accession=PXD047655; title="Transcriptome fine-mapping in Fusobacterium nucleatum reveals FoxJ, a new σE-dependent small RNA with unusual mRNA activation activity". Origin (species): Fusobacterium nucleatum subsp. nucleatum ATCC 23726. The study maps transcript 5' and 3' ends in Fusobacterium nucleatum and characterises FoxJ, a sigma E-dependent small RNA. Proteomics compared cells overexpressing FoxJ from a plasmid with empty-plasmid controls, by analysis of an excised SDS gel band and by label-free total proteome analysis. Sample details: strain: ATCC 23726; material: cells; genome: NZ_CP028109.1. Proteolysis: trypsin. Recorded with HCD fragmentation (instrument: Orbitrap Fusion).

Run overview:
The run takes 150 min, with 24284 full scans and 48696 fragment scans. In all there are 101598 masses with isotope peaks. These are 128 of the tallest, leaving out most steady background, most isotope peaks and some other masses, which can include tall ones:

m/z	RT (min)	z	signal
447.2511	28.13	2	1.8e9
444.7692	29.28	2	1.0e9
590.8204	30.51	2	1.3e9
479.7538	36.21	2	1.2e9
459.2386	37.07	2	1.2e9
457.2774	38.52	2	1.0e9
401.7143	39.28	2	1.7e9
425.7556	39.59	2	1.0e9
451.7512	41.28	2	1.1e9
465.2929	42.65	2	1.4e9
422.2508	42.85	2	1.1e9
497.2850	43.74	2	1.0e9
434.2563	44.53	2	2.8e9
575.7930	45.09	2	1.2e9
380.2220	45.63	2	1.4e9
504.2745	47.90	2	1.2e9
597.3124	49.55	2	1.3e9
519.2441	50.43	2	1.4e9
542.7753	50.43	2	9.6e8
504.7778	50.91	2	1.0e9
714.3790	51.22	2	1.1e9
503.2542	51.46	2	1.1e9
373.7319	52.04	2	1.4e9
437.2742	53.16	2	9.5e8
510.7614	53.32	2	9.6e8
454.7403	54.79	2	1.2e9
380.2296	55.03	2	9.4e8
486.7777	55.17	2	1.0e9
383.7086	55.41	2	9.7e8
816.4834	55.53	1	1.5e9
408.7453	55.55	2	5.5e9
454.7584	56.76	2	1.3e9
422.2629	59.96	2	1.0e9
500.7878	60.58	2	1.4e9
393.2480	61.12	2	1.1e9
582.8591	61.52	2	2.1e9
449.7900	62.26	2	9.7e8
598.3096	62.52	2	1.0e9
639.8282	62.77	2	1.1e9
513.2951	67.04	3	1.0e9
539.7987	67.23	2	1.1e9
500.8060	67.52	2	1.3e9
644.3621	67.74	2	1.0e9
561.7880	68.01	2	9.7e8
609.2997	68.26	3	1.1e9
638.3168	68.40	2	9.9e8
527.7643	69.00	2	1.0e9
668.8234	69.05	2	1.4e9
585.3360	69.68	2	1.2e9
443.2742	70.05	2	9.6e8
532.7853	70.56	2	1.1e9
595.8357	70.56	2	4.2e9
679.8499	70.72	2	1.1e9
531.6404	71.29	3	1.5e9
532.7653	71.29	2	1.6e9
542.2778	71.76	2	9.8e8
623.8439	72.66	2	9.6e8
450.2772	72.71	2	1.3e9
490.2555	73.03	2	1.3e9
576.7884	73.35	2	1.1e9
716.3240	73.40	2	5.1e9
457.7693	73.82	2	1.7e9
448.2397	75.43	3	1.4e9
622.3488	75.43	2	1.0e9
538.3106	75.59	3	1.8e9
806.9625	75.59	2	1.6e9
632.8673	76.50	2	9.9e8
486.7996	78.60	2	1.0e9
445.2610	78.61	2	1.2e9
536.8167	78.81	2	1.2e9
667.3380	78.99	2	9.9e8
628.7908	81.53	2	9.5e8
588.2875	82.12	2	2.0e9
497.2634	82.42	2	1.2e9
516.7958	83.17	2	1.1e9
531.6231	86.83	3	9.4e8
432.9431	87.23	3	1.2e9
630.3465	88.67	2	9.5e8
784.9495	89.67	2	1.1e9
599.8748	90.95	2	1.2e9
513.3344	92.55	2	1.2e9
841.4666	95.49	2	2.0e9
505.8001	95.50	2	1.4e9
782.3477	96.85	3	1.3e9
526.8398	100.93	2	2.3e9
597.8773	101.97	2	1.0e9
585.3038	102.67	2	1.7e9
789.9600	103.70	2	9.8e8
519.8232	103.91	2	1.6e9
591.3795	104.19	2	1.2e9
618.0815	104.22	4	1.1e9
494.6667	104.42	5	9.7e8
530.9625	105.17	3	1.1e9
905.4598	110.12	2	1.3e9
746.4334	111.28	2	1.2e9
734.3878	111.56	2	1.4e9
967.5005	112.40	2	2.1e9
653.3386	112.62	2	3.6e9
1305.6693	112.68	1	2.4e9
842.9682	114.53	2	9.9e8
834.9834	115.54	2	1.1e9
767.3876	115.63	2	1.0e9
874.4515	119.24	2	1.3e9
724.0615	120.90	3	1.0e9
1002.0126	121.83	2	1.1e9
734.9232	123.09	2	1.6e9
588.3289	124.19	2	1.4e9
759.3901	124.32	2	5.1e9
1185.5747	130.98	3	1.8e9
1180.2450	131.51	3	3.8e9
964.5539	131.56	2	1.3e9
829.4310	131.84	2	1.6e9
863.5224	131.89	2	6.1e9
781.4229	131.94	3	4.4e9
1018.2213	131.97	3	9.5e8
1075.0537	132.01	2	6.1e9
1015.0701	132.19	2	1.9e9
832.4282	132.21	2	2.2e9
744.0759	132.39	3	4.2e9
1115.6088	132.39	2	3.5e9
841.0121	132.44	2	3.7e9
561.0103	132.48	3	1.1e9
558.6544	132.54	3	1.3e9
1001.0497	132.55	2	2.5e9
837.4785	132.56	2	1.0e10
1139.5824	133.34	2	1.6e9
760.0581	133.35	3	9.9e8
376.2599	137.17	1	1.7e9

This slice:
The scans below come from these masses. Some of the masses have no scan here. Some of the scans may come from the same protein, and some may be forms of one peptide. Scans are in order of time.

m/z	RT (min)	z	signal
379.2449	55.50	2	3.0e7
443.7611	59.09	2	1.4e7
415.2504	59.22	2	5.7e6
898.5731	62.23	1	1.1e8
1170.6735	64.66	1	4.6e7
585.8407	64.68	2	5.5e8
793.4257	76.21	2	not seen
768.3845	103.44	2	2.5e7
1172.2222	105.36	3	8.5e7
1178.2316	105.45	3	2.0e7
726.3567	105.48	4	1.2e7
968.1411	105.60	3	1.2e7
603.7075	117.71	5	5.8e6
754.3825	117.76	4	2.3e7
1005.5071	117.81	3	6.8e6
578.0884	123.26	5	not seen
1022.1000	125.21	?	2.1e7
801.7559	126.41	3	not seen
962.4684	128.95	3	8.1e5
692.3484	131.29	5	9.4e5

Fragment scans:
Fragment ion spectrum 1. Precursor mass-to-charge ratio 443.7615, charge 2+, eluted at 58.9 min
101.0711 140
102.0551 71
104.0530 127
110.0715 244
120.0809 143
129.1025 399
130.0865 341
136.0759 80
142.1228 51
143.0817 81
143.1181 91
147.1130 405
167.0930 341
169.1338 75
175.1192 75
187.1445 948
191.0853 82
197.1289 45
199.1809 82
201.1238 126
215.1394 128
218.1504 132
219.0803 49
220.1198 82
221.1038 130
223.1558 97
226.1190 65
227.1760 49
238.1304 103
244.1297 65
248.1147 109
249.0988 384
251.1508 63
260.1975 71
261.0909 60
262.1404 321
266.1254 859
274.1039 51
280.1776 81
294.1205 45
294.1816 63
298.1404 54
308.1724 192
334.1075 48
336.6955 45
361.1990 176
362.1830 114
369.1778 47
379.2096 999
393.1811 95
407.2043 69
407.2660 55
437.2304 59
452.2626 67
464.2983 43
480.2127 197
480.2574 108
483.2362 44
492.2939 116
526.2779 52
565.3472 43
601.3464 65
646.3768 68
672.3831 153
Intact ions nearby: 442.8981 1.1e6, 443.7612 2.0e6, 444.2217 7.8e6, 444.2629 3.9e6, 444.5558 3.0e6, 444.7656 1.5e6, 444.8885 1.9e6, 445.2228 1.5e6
Candidate sequences:
- TLAH[+57.0215]LFK: high
Source protein: Glyceraldehyde-3-phosphate dehydrogenase (gap, D5RAR0)
What each peak is: y1 147.1130, y2 294.1816, y3 407.2660, y4 601.3464, y5 672.3831, y5++ 336.6955, b2 215.1394, b4 480.2574, y1-H2O 129.1025, y1-NH3 130.0865, b2-H2O 197.1289, a2 187.1445, a4 452.2626, internal-LAH[+57.0215] 379.2096, internal-LAH[+57.0215]L 492.2939, internal-AH[+57.0215]LF 526.2779, imm(H) 110.0715, imm(F) 120.0809

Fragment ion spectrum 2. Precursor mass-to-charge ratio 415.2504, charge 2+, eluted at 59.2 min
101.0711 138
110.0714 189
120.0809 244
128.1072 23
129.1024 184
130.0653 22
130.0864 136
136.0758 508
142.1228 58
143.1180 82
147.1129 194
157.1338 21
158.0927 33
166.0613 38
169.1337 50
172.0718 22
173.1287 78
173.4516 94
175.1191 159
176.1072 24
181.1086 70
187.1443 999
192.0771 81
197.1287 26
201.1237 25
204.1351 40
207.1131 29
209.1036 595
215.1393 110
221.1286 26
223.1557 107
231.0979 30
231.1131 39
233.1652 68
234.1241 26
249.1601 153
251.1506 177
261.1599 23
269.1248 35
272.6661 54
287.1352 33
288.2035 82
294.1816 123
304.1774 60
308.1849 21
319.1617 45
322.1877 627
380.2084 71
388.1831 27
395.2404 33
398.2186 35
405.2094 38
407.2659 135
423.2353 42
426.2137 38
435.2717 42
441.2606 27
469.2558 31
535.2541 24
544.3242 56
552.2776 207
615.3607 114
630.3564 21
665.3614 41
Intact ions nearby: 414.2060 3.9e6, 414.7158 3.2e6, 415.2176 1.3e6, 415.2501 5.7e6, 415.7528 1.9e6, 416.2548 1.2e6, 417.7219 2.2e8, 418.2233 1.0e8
Relative to scan 1, the neutral mass is about 57.02 Da lighter. Shared peaks include that scan's b2, y1, y2 and y3. Moved by the same mass, divided by the ion's charge: scan 1's b4 to 423.2353, y4 to 544.3242, y5 to 615.3607, y5++ to 308.1849.
Candidate sequences:
- TLAHLFK: very high
Source protein: Glyceraldehyde-3-phosphate dehydrogenase (gap, D5RAR0)
What each peak is: y1 147.1129, y2 294.1816, y3 407.2659, y4 544.3242, y4++ 272.6661, y5 615.3607, y5++ 308.1849, b2 215.1393, b4 423.2353, y1-H2O 129.1024, y1-NH3 130.0864, b2-H2O 197.1287, a2 187.1443, a4 395.2404, internal-LAH 322.1877, internal-HLF 398.2186, internal-LAHL 435.2717, internal-AHLF 469.2558, imm(H) 110.0714, imm(F) 120.0809

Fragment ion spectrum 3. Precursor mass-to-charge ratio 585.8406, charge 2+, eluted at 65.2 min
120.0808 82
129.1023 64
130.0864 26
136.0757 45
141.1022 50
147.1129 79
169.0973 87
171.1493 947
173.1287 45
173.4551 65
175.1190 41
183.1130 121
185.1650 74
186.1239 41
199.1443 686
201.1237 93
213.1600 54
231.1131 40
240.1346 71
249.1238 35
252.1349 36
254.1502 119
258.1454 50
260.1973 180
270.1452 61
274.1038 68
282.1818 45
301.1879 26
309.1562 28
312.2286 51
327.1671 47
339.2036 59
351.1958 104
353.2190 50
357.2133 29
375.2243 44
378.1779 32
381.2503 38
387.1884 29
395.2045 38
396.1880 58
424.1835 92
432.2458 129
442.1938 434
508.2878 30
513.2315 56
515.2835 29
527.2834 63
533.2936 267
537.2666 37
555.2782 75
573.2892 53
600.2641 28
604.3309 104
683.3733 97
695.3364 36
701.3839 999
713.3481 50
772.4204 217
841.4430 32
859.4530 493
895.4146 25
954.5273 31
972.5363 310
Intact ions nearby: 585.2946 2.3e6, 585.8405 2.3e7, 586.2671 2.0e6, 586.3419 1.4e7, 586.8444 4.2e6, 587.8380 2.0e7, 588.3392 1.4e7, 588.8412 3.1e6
Candidate sequences:
- VVISAPATGDLK: very high
Source protein: Glyceraldehyde-3-phosphate dehydrogenase (gap, D5RAR0)
What each peak is: y1 147.1129, y2 260.1973, y3 375.2243, y4 432.2458, y5 533.2936, y6 604.3309, y7 701.3839, y7++ 351.1958, y8 772.4204, y9 859.4530, y10 972.5363, b2 199.1443, b3 312.2286, y1-H2O 129.1023, y1-NH3 130.0864, y3-H2O 357.2133, y5-H2O 515.2835, y7-H2O 683.3733, y9-H2O 841.4430, y10-H2O 954.5273, b4-H2O 381.2503, a2 171.1493, internal-AP-CO 141.1022, internal-AP 169.0973, internal-IS-CO 173.1287, internal-IS-H2O 183.1130, internal-VI-CO 185.1650, internal-IS 201.1237, internal-VI 213.1600, internal-APA 240.1346, internal-PAT-H2O 252.1349, internal-PAT 270.1452, internal-TGD 274.1038, internal-SAPA 327.1671, internal-TGDL 387.1884, internal-PATGD 442.1938, internal-PATGDL 555.2782

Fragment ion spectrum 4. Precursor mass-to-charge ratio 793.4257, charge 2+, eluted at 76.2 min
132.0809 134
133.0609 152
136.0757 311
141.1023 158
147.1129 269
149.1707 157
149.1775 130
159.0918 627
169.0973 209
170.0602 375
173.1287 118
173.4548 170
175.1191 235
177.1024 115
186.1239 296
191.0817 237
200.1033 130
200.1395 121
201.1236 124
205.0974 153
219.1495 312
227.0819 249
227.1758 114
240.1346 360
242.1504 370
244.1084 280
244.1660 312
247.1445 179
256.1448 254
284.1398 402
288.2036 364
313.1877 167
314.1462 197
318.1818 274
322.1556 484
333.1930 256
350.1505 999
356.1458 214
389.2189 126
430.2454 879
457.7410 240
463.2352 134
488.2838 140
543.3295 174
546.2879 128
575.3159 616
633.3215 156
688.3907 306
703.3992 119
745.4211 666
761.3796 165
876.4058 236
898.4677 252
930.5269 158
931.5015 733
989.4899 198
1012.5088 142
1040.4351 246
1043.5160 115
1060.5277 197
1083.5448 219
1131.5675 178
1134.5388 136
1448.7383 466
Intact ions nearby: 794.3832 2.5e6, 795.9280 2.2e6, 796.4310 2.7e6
Candidate sequences:
- VFAK[+57.0215]ANPEELPWK: high
Source protein: Glyceraldehyde-3-phosphate dehydrogenase (gap, D5RAR0)
What each peak is: y1 147.1129, y2 333.1930, y3 430.2454, y4 543.3295, y7 898.4677, y8 1012.5088, y9 1083.5448, b2 247.1445, b3 318.1818, b8++ 457.7410, b9 1043.5160, a2 219.1495, internal-PEE 356.1458, imm(W) 159.0918

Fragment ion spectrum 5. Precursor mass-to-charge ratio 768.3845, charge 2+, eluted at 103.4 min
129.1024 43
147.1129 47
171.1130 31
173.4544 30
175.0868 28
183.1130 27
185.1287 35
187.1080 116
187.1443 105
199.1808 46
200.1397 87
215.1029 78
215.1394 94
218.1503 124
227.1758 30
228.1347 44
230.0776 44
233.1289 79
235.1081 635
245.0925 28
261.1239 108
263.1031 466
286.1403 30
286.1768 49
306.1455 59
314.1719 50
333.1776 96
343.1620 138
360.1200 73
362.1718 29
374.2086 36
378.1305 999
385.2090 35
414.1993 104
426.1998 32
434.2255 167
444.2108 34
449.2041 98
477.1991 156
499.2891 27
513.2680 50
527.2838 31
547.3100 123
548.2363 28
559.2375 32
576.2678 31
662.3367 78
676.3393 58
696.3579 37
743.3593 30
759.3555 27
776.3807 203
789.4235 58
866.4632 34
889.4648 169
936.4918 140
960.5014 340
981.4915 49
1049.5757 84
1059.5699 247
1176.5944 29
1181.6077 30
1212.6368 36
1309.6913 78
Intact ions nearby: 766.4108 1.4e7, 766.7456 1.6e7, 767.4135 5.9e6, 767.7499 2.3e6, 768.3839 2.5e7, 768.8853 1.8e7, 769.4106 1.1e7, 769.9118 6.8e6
Candidate sequences:
- DFDVVAINDLTDAK: very high
Source protein: Glyceraldehyde-3-phosphate dehydrogenase (gap, D5RAR0)
What each peak is: y1 147.1129, y2 218.1503, y3 333.1776, y4 434.2255, y5 547.3100, y6 662.3367, y7 776.3807, y8 889.4648, y9 960.5014, y10 1059.5699, b2 263.1031, b3 378.1305, b4 477.1991, b5 576.2678, y1-H2O 129.1024, y2-H2O 200.1397, y7-NH3 759.3555, b2-H2O 245.0925, b3-H2O 360.1200, a2 235.1081, a4 449.2041, internal-VA 171.1130, internal-AI 185.1287, internal-DV-CO 187.1080, internal-LT-CO 187.1443, internal-DV 215.1029, internal-LT 215.1394, internal-IN 228.1347, internal-ND 230.0776, internal-DVV 314.1719, internal-IND 343.1620, internal-FDV 362.1718, internal-DVVA 385.2090, internal-AIND 414.1993, internal-NDLT 444.2108

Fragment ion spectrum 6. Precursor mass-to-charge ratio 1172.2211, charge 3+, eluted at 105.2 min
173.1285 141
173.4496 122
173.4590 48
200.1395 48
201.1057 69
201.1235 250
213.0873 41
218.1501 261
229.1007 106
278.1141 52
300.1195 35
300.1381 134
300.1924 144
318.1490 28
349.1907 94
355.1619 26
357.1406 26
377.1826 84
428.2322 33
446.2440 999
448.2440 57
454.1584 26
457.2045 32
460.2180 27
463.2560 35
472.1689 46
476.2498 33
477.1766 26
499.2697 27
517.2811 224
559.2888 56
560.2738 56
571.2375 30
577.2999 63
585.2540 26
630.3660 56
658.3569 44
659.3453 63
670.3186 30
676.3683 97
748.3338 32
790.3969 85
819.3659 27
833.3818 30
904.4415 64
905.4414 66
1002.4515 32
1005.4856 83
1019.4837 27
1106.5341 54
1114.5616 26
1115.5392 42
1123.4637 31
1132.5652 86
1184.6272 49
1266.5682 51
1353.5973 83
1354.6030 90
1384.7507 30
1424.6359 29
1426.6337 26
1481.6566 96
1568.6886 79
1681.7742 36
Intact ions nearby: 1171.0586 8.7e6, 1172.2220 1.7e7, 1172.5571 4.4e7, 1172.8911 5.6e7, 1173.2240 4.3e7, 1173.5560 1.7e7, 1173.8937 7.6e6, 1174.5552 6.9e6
Candidate sequences:
- TVVYNVNDNILDGSETVISGASC[+57.0215]TTNC[+57.0215]LAPMAK: very high
Source protein: Glyceraldehyde-3-phosphate dehydrogenase (gap, D5RAR0)
What each peak is: y2 218.1501, y3 349.1907, y4 446.2440, y5 517.2811, y6 630.3660, y8 904.4415, y9 1005.4856, y10 1106.5341, y11 1266.5682, y12 1353.5973, y13 1424.6359, y14 1481.6566, y15 1568.6886, y16 1681.7742, b2 201.1235, b3 300.1924, b4 463.2560, b5 577.2999, b6 676.3683, b8 905.4414, b9 1019.4837, b10 1132.5652, y2-H2O 200.1395, y4-H2O 428.2322, b5-H2O 559.2888, b5-NH3 560.2738, b6-H2O 658.3569, b6-NH3 659.3453, b9-NH3 1002.4515, b10-H2O 1114.5616, b10-NH3 1115.5392, a2 173.1285, internal-PM-CO 201.1057, internal-PM 229.1007, internal-YN 278.1141, internal-APM 300.1381, internal-VYN 377.1826, internal-NDNI 457.2045, internal-VVYN 476.2498, internal-C[+57.0215]TTN 477.1766, y12 iso1 1354.6030

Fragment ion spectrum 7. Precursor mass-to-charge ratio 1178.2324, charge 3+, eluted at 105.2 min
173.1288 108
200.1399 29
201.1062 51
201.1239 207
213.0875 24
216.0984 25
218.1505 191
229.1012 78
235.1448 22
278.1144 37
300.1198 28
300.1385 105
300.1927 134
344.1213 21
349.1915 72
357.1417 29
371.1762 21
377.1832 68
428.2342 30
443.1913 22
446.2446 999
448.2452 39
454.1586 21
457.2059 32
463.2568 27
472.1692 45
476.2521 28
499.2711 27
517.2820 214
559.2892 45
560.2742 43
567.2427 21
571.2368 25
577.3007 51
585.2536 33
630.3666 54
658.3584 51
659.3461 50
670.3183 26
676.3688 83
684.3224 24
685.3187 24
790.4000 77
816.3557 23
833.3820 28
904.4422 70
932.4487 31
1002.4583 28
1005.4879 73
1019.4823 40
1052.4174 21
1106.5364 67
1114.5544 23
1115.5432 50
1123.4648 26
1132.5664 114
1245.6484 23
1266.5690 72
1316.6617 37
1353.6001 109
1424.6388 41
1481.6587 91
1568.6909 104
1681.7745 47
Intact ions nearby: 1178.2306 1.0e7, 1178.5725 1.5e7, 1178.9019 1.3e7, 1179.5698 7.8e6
Candidate sequences:
- TVVYNVNDNILDGSETVISGASC[+57.0215]TTNC[+57.0215]LAPM[+15.9949]AK at M+2: high
Source protein: Glyceraldehyde-3-phosphate dehydrogenase (gap, D5RAR0)
What each peak is: y2 218.1505, b2 201.1239, b3 300.1927, b4 463.2568, b5 577.3007, b6 676.3688, b9 1019.4823, b10 1132.5664, b11 1245.6484, y2-H2O 200.1399, b5-H2O 559.2892, b5-NH3 560.2742, b6-H2O 658.3584, b6-NH3 659.3461, b9-NH3 1002.4583, b10-H2O 1114.5544, b10-NH3 1115.5432, a2 173.1288, internal-SGA 216.0984, internal-NDN 344.1213, internal-VYN 377.1832, internal-NVND 443.1913, internal-NDNI 457.2059, internal-VVYN 476.2521

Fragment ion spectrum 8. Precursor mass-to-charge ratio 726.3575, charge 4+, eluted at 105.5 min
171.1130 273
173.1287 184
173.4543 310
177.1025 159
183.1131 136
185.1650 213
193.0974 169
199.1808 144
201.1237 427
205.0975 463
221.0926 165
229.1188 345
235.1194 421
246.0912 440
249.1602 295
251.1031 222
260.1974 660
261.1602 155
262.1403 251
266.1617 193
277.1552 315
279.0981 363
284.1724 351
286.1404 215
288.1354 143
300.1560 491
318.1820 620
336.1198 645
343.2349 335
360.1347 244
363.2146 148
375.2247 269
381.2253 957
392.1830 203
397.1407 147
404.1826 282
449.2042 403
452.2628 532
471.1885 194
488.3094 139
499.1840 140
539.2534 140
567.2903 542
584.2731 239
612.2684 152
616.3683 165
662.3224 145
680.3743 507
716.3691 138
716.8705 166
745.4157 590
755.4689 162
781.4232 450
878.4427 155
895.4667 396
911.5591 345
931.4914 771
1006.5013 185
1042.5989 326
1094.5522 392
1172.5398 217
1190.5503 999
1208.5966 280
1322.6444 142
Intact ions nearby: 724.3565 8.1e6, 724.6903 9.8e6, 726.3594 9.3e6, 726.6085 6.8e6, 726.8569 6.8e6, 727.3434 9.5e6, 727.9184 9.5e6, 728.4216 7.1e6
Candidate sequences:
- FGIVEGLM[+15.9949]TTIHAYTNDQNTLDAPHK: high
Source protein: Glyceraldehyde-3-phosphate dehydrogenase (gap, D5RAR0)
What each peak is: y2 284.1724, y3 381.2253, y4 452.2628, y5 567.2903, y6 680.3743, y7 781.4232, y8 895.4667, b2 205.0975, b3 318.1820, y2-H2O 266.1617, y3-H2O 363.2146, y8-NH3 878.4427, y9-NH3 1006.5013, a2 177.1025, internal-VEG 286.1404, internal-EGL 300.1560

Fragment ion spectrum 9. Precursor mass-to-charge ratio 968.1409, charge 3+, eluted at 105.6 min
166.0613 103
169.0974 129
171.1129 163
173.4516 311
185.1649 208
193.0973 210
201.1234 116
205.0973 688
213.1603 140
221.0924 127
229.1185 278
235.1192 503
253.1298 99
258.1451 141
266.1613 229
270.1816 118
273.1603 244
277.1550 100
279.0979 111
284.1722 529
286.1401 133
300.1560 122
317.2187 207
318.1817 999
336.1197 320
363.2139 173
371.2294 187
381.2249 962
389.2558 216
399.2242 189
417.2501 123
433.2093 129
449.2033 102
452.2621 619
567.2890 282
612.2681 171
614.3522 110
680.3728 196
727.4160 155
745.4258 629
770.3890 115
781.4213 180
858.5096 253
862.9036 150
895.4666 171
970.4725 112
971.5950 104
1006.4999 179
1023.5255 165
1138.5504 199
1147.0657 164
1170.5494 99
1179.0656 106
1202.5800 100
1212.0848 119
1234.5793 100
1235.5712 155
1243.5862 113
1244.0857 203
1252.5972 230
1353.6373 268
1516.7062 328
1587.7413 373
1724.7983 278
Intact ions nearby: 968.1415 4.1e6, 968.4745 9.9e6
The same neutral mass as scan 8, at another charge and at about the same time. Recurring here: scan 8's b3, y2, y3, y4, y5, y6, y7 and y8.
Candidate sequences:
- FGIVEGLM[+15.9949]TTIHAYTNDQNTLDAPHK: very high
Source protein: Glyceraldehyde-3-phosphate dehydrogenase (gap, D5RAR0)
What each peak is: y2 284.1722, y3 381.2249, y4 452.2621, y5 567.2890, y6 680.3728, y7 781.4213, y8 895.4666, y9 1023.5255, y10 1138.5504, y11 1252.5972, y12 1353.6373, y13 1516.7062, y14 1587.7413, y15 1724.7983, y15++ 862.9036, y21++ 1179.0656, y22++ 1243.5862, b2 205.0973, b3 318.1817, b4 417.2501, y2-H2O 266.1613, y3-H2O 363.2139, y9-NH3 1006.4999, y11-H2O 1234.5793, y11-NH3 1235.5712, y21-CH4SO++ 1147.0657, y21-NH3++ 1170.5494, a4 389.2558, internal-AP 169.0974, internal-GI 171.1129, internal-IV-CO 185.1649, internal-VE-CO 201.1234, internal-IV 213.1603, internal-VE 229.1185, internal-PH 235.1192, internal-GIV 270.1816, internal-VEG 286.1401, internal-EGL 300.1560, internal-GIVE 399.2242, y22++ iso1 1244.0857

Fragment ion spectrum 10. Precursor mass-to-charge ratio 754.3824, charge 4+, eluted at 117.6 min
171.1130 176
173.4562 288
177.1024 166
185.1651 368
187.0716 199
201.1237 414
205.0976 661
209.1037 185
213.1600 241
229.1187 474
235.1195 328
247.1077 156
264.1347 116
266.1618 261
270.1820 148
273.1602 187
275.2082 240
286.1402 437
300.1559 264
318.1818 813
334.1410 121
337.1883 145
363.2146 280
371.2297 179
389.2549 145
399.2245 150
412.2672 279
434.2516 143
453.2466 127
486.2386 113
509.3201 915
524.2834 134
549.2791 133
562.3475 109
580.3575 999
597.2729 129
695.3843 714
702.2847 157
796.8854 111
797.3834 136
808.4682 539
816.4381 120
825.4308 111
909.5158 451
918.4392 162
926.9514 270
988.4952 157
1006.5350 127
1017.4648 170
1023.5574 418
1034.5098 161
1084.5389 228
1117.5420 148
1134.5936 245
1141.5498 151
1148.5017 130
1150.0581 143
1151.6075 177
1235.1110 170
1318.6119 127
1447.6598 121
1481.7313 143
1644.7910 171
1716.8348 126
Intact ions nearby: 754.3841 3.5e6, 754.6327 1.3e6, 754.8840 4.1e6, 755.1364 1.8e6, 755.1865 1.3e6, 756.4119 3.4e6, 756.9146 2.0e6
Relative to scan 9, the neutral mass is about 112.10 Da heavier. The peaks in common include scan 9's b2 and b3. Shifted by that mass, divided by the ion's charge: scan 9's y21++ to 1235.1110 (y22++ here).
Candidate sequences:
- FGIVEGLMTTIHAYTNDQNTLDAPHKK: very high
Source protein: Glyceraldehyde-3-phosphate dehydrogenase (gap, D5RAR0)
What each peak is: y2 275.2082, y3 412.2672, y4 509.3201, y5 580.3575, y6 695.3843, y7 808.4682, y8 909.5158, y9 1023.5574, y10 1151.6075, y13 1481.7313, y14 1644.7910, y16++ 926.9514, y19++ 1084.5389, y20++ 1150.0581, y22++ 1235.1110, b2 205.0976, b3 318.1818, y9-NH3 1006.5350, y10-NH3 1134.5936, y16-NH3++ 918.4392, y20-NH3++ 1141.5498, a2 177.1024, internal-GI 171.1130, internal-IV-CO 185.1651, internal-EG 187.0716, internal-VE-CO 201.1237, internal-HA 209.1037, internal-IV 213.1600, internal-VE 229.1187, internal-PH 235.1195, internal-HK 266.1618, internal-GIV 270.1820, internal-VEG 286.1402, internal-EGL 300.1559, internal-MTT 334.1410, internal-PHK 363.2146, internal-GIVE 399.2245, internal-APHK 434.2516, internal-TTIH 453.2466

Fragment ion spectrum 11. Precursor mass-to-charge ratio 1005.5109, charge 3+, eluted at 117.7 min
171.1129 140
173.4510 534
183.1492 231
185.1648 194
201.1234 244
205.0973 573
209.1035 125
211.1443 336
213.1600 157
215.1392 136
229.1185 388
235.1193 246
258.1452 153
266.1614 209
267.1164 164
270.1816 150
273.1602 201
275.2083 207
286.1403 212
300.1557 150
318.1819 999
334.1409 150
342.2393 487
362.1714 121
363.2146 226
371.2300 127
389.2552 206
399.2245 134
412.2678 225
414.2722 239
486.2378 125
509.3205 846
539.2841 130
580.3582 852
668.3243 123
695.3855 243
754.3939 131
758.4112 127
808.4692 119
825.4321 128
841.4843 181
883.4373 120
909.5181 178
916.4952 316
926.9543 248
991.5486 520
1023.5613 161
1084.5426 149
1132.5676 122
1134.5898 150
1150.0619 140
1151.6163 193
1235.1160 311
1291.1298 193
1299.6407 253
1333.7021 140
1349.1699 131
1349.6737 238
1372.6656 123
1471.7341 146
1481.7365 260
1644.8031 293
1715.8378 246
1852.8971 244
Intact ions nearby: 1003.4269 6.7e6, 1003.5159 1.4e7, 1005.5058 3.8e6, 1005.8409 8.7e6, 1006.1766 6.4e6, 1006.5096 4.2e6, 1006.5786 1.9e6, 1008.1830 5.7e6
Same neutral mass as scan 10, at another charge and at about the same time. The peaks in common include scan 10's y9, y10, y13, y14, y16++, y19++, y20++ and y22++.
Candidate sequences:
- FGIVEGLMTTIHAYTNDQNTLDAPHKK: very high
Source protein: Glyceraldehyde-3-phosphate dehydrogenase (gap, D5RAR0)
What each peak is: y2 275.2083, y3 412.2678, y4 509.3205, y5 580.3582, y6 695.3855, y7 808.4692, y8 909.5181, y9 1023.5613, y10 1151.6163, y13 1481.7365, y14 1644.8031, y15 1715.8378, y16 1852.8971, y16++ 926.9543, y19++ 1084.5426, y20++ 1150.0619, y22++ 1235.1160, y23++ 1299.6407, y24++ 1349.1699, b2 205.0973, b3 318.1819, y10-NH3 1134.5898, y23-NH3++ 1291.1298, internal-GI 171.1129, internal-IV-CO 185.1648, internal-VE-CO 201.1234, internal-HA 209.1035, internal-IV 213.1600, internal-TI 215.1392, internal-VE 229.1185, internal-PH 235.1193, internal-HK 266.1614, internal-GIV 270.1816, internal-VEG 286.1403, internal-EGL 300.1557, internal-MTT 334.1409, internal-PHK 363.2146, internal-GIVE 399.2245, y24++ iso1 1349.6737

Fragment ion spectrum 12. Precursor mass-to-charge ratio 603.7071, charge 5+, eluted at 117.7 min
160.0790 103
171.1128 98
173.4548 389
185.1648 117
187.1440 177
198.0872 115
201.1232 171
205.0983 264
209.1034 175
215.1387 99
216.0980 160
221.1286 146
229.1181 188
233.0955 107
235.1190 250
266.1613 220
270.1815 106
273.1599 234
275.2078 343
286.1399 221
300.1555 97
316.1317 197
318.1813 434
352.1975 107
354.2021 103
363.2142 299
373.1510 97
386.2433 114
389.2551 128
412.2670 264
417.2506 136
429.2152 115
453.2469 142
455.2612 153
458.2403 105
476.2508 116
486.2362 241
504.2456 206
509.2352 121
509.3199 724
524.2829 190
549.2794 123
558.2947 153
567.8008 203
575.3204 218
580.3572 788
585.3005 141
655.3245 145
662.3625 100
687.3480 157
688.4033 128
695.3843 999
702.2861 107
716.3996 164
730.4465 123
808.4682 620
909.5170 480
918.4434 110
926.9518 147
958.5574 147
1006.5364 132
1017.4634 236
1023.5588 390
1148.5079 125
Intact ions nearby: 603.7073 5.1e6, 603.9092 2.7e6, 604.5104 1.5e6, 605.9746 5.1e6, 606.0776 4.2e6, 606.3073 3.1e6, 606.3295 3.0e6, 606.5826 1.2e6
The same neutral mass as scan 10, at another charge and at about the same time. Recurring here: scan 10's y3, y4, y5, y6, y7, y8, y9 and y16++.
Candidate sequences:
- FGIVEGLMTTIHAYTNDQNTLDAPHKK: very high
Source protein: Glyceraldehyde-3-phosphate dehydrogenase (gap, D5RAR0)
What each peak is: y2 275.2078, y3 412.2670, y4 509.3199, y5 580.3572, y6 695.3843, y7 808.4682, y8 909.5170, y8++ 455.2612, y9 1023.5588, y16++ 926.9518, b2 205.0983, b3 318.1813, b4 417.2506, b7 716.3996, y9-NH3 1006.5364, y10-NH3++ 567.8008, y16-NH3++ 918.4434, b6-H2O 585.3005, a4 389.2551, a7 688.4033, internal-GI 171.1128, internal-TI-CO 187.1440, internal-TN-H2O 198.0872, internal-VE-CO 201.1232, internal-HA 209.1034, internal-TI 215.1387, internal-TN 216.0980, internal-VE 229.1181, internal-MT 233.0955, internal-PH 235.1190, internal-HK 266.1613, internal-GIV 270.1815, internal-VEG 286.1399, internal-EGL 300.1555, internal-TIH 352.1975, internal-PHK 363.2142, internal-TTIH 453.2469

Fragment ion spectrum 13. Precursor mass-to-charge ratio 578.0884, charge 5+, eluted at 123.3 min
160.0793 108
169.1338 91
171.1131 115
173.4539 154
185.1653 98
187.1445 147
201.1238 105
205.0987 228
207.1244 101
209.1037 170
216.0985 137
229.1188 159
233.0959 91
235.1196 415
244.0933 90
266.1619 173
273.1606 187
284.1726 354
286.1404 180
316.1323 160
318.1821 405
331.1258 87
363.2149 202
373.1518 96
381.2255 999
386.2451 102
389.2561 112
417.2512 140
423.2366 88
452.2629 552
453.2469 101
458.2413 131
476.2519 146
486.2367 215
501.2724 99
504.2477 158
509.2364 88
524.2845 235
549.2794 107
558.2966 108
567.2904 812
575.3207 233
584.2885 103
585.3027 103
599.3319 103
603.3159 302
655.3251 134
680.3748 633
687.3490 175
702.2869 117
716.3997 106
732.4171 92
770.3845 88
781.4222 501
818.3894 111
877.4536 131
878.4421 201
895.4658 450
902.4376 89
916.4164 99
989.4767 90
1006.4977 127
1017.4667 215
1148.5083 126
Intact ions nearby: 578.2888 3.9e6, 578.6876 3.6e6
Against scan 9, the neutral mass is about 16.00 Da lighter. The peaks in common include scan 9's b4, y2, y3, y4, y5, y6, y7 and y8.
Candidate sequences:
- FGIVEGLMTTIHAYTNDQNTLDAPHK: high
Source protein: Glyceraldehyde-3-phosphate dehydrogenase (gap, D5RAR0)
What each peak is: y2 284.1726, y3 381.2255, y4 452.2629, y5 567.2904, y6 680.3748, y7 781.4222, y8 895.4658, b2 205.0987, b3 318.1821, b4 417.2512, b6 603.3159, b7 716.3997, y2-H2O 266.1619, y3-H2O 363.2149, y5-H2O 549.2794, y8-H2O 877.4536, y8-NH3 878.4421, y9-NH3 1006.4977, b6-H2O 585.3027, a4 389.2561, a6 575.3207, internal-GI 171.1131, internal-VE-CO 201.1238, internal-PH-CO 207.1244, internal-HA 209.1037, internal-TN 216.0985, internal-VE 229.1188, internal-MT 233.0959, internal-PH 235.1196, internal-DQ 244.0933, internal-VEG 286.1404, internal-TND 331.1258, internal-TIHA 423.2366, internal-TTIH 453.2469

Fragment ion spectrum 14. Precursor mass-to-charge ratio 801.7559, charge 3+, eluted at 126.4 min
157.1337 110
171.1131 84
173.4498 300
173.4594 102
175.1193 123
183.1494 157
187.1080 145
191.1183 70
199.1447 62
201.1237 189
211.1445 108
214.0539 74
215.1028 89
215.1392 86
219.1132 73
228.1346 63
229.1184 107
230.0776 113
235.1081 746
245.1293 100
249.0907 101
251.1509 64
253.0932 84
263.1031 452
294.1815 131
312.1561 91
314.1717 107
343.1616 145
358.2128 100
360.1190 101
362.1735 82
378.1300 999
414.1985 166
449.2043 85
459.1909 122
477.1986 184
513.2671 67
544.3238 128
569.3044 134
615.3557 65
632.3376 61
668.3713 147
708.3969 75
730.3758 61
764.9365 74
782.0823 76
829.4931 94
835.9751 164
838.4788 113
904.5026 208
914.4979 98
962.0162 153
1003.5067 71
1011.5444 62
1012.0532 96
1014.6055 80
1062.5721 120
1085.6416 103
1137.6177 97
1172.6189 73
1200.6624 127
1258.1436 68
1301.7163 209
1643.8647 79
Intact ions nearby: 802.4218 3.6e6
Relative to scan 5, this peptide measures about 867.49 Da heavier. The peaks in common include scan 5's b2, b3 and b4. Moved by the same mass: that scan's y1 to 1014.6055 (y8 here), y2 to 1085.6416 (y9 here), y3 to 1200.6624 (y10 here), y4 to 1301.7163 (y11 here), y7 to 1643.8647 (y14 here).
Candidate sequences:
- DFDVVAINDLTDAK[+57.0215]TLAHLFK: high
Source protein: Glyceraldehyde-3-phosphate dehydrogenase (gap, D5RAR0)
What each peak is: y2 294.1815, y4 544.3238, y5 615.3557, y7 829.4931, y8 1014.6055, y9 1085.6416, y10 1200.6624, y11 1301.7163, y14 1643.8647, y16++ 914.4979, b2 263.1031, b3 378.1300, b4 477.1986, y19-NH3++ 1062.5721, b3-H2O 360.1190, b4-H2O 459.1909, a2 235.1081, a4 449.2043, internal-VA 171.1131, internal-DV-CO 187.1080, internal-VV 199.1447, internal-DL-CO 201.1237, internal-DV 215.1028, internal-LT 215.1392, internal-IN 228.1346, internal-DL 229.1184, internal-ND 230.0776, internal-HL 251.1509, internal-DVV 314.1717, internal-IND 343.1616, internal-AIND 414.1985

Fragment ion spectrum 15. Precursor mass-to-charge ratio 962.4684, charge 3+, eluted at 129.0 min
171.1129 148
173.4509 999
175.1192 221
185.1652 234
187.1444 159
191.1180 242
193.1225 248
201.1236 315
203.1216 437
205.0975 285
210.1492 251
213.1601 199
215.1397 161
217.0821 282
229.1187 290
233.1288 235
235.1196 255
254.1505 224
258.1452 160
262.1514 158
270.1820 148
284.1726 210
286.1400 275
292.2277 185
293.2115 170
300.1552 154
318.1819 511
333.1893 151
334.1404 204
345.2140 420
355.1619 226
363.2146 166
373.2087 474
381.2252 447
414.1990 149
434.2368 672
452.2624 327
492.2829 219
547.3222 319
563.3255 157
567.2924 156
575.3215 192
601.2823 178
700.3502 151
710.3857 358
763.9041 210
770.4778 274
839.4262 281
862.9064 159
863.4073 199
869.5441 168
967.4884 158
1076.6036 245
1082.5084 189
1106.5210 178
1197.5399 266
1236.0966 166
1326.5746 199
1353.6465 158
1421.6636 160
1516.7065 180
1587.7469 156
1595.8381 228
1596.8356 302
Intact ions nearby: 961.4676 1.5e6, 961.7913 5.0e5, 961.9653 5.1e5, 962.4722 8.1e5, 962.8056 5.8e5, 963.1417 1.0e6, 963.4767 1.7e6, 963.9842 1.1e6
Candidate sequences: no peptide assigned

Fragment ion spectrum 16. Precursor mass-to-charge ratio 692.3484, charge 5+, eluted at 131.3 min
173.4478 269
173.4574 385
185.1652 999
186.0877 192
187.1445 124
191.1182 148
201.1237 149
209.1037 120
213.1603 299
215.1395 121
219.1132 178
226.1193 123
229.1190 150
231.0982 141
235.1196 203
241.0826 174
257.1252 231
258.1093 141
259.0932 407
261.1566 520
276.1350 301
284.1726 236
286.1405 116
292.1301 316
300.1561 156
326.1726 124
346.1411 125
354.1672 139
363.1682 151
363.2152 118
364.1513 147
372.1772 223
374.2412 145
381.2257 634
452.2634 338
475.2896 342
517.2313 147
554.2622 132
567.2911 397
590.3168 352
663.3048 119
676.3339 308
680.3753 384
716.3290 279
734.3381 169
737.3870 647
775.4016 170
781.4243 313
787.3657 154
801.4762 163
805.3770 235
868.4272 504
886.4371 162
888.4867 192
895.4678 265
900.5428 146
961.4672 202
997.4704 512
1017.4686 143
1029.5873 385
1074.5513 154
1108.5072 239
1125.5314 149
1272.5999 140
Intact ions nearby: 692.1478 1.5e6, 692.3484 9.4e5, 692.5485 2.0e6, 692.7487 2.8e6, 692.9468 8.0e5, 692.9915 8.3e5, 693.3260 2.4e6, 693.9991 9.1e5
Candidate sequences:
- VLN[+0.9840]DKFGIVEGLMTTIHAYTNDQNTLDAPHK at M+1: high
Source protein: Glyceraldehyde-3-phosphate dehydrogenase (gap, D5RAR0)
What each peak is: y2 284.1726, y3 381.2257, y3++ 191.1182, y4 452.2634, y5 567.2911, y6 680.3753, y7 781.4243, y8 895.4678, b2 213.1603, b7 775.4016, b8 888.4867, y3-H2O 363.2152, y17-NH3++ 961.4672, a2 185.1652, internal-VEG 286.1405, internal-EGL 300.1561

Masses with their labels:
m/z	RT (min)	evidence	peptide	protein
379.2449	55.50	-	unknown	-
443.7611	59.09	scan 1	TLAH[+57.0215]LFK	gap
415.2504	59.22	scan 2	TLAHLFK	gap
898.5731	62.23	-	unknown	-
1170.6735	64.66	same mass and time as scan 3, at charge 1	VVISAPATGDLK	gap
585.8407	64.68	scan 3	VVISAPATGDLK	gap
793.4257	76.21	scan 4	VFAK[+57.0215]ANPEELPWK	gap
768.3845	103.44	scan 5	DFDVVAINDLTDAK	gap
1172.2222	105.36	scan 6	TVVYNVNDNILDGSETVISGASC[+57.0215]TTNC[+57.0215]LAPMAK	gap
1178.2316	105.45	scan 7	TVVYNVNDNILDGSETVISGASC[+57.0215]TTNC[+57.0215]LAPM[+15.9949]AK at M+2	gap
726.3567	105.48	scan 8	FGIVEGLM[+15.9949]TTIHAYTNDQNTLDAPHK	gap
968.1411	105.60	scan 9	FGIVEGLM[+15.9949]TTIHAYTNDQNTLDAPHK	gap
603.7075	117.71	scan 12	FGIVEGLMTTIHAYTNDQNTLDAPHKK	gap
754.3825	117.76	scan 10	FGIVEGLMTTIHAYTNDQNTLDAPHKK	gap
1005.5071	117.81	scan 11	FGIVEGLMTTIHAYTNDQNTLDAPHKK	gap
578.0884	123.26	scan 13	FGIVEGLMTTIHAYTNDQNTLDAPHK	gap
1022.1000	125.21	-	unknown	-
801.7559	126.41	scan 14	DFDVVAINDLTDAK[+57.0215]TLAHLFK	gap
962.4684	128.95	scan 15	unknown	-
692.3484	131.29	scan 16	VLN[+0.9840]DKFGIVEGLMTTIHAYTNDQNTLDAPHK at M+1	gap

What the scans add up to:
- Scans 1, 2, 3, 4, 5, 6, 7, 8, 9, 10, 11, 12, 13, 14 and 16: 9 peptides of Glyceraldehyde-3-phosphate dehydrogenase (gap, D5RAR0). These scans cover residues 26-46, 74-86 and 117-193 of its 335 residues.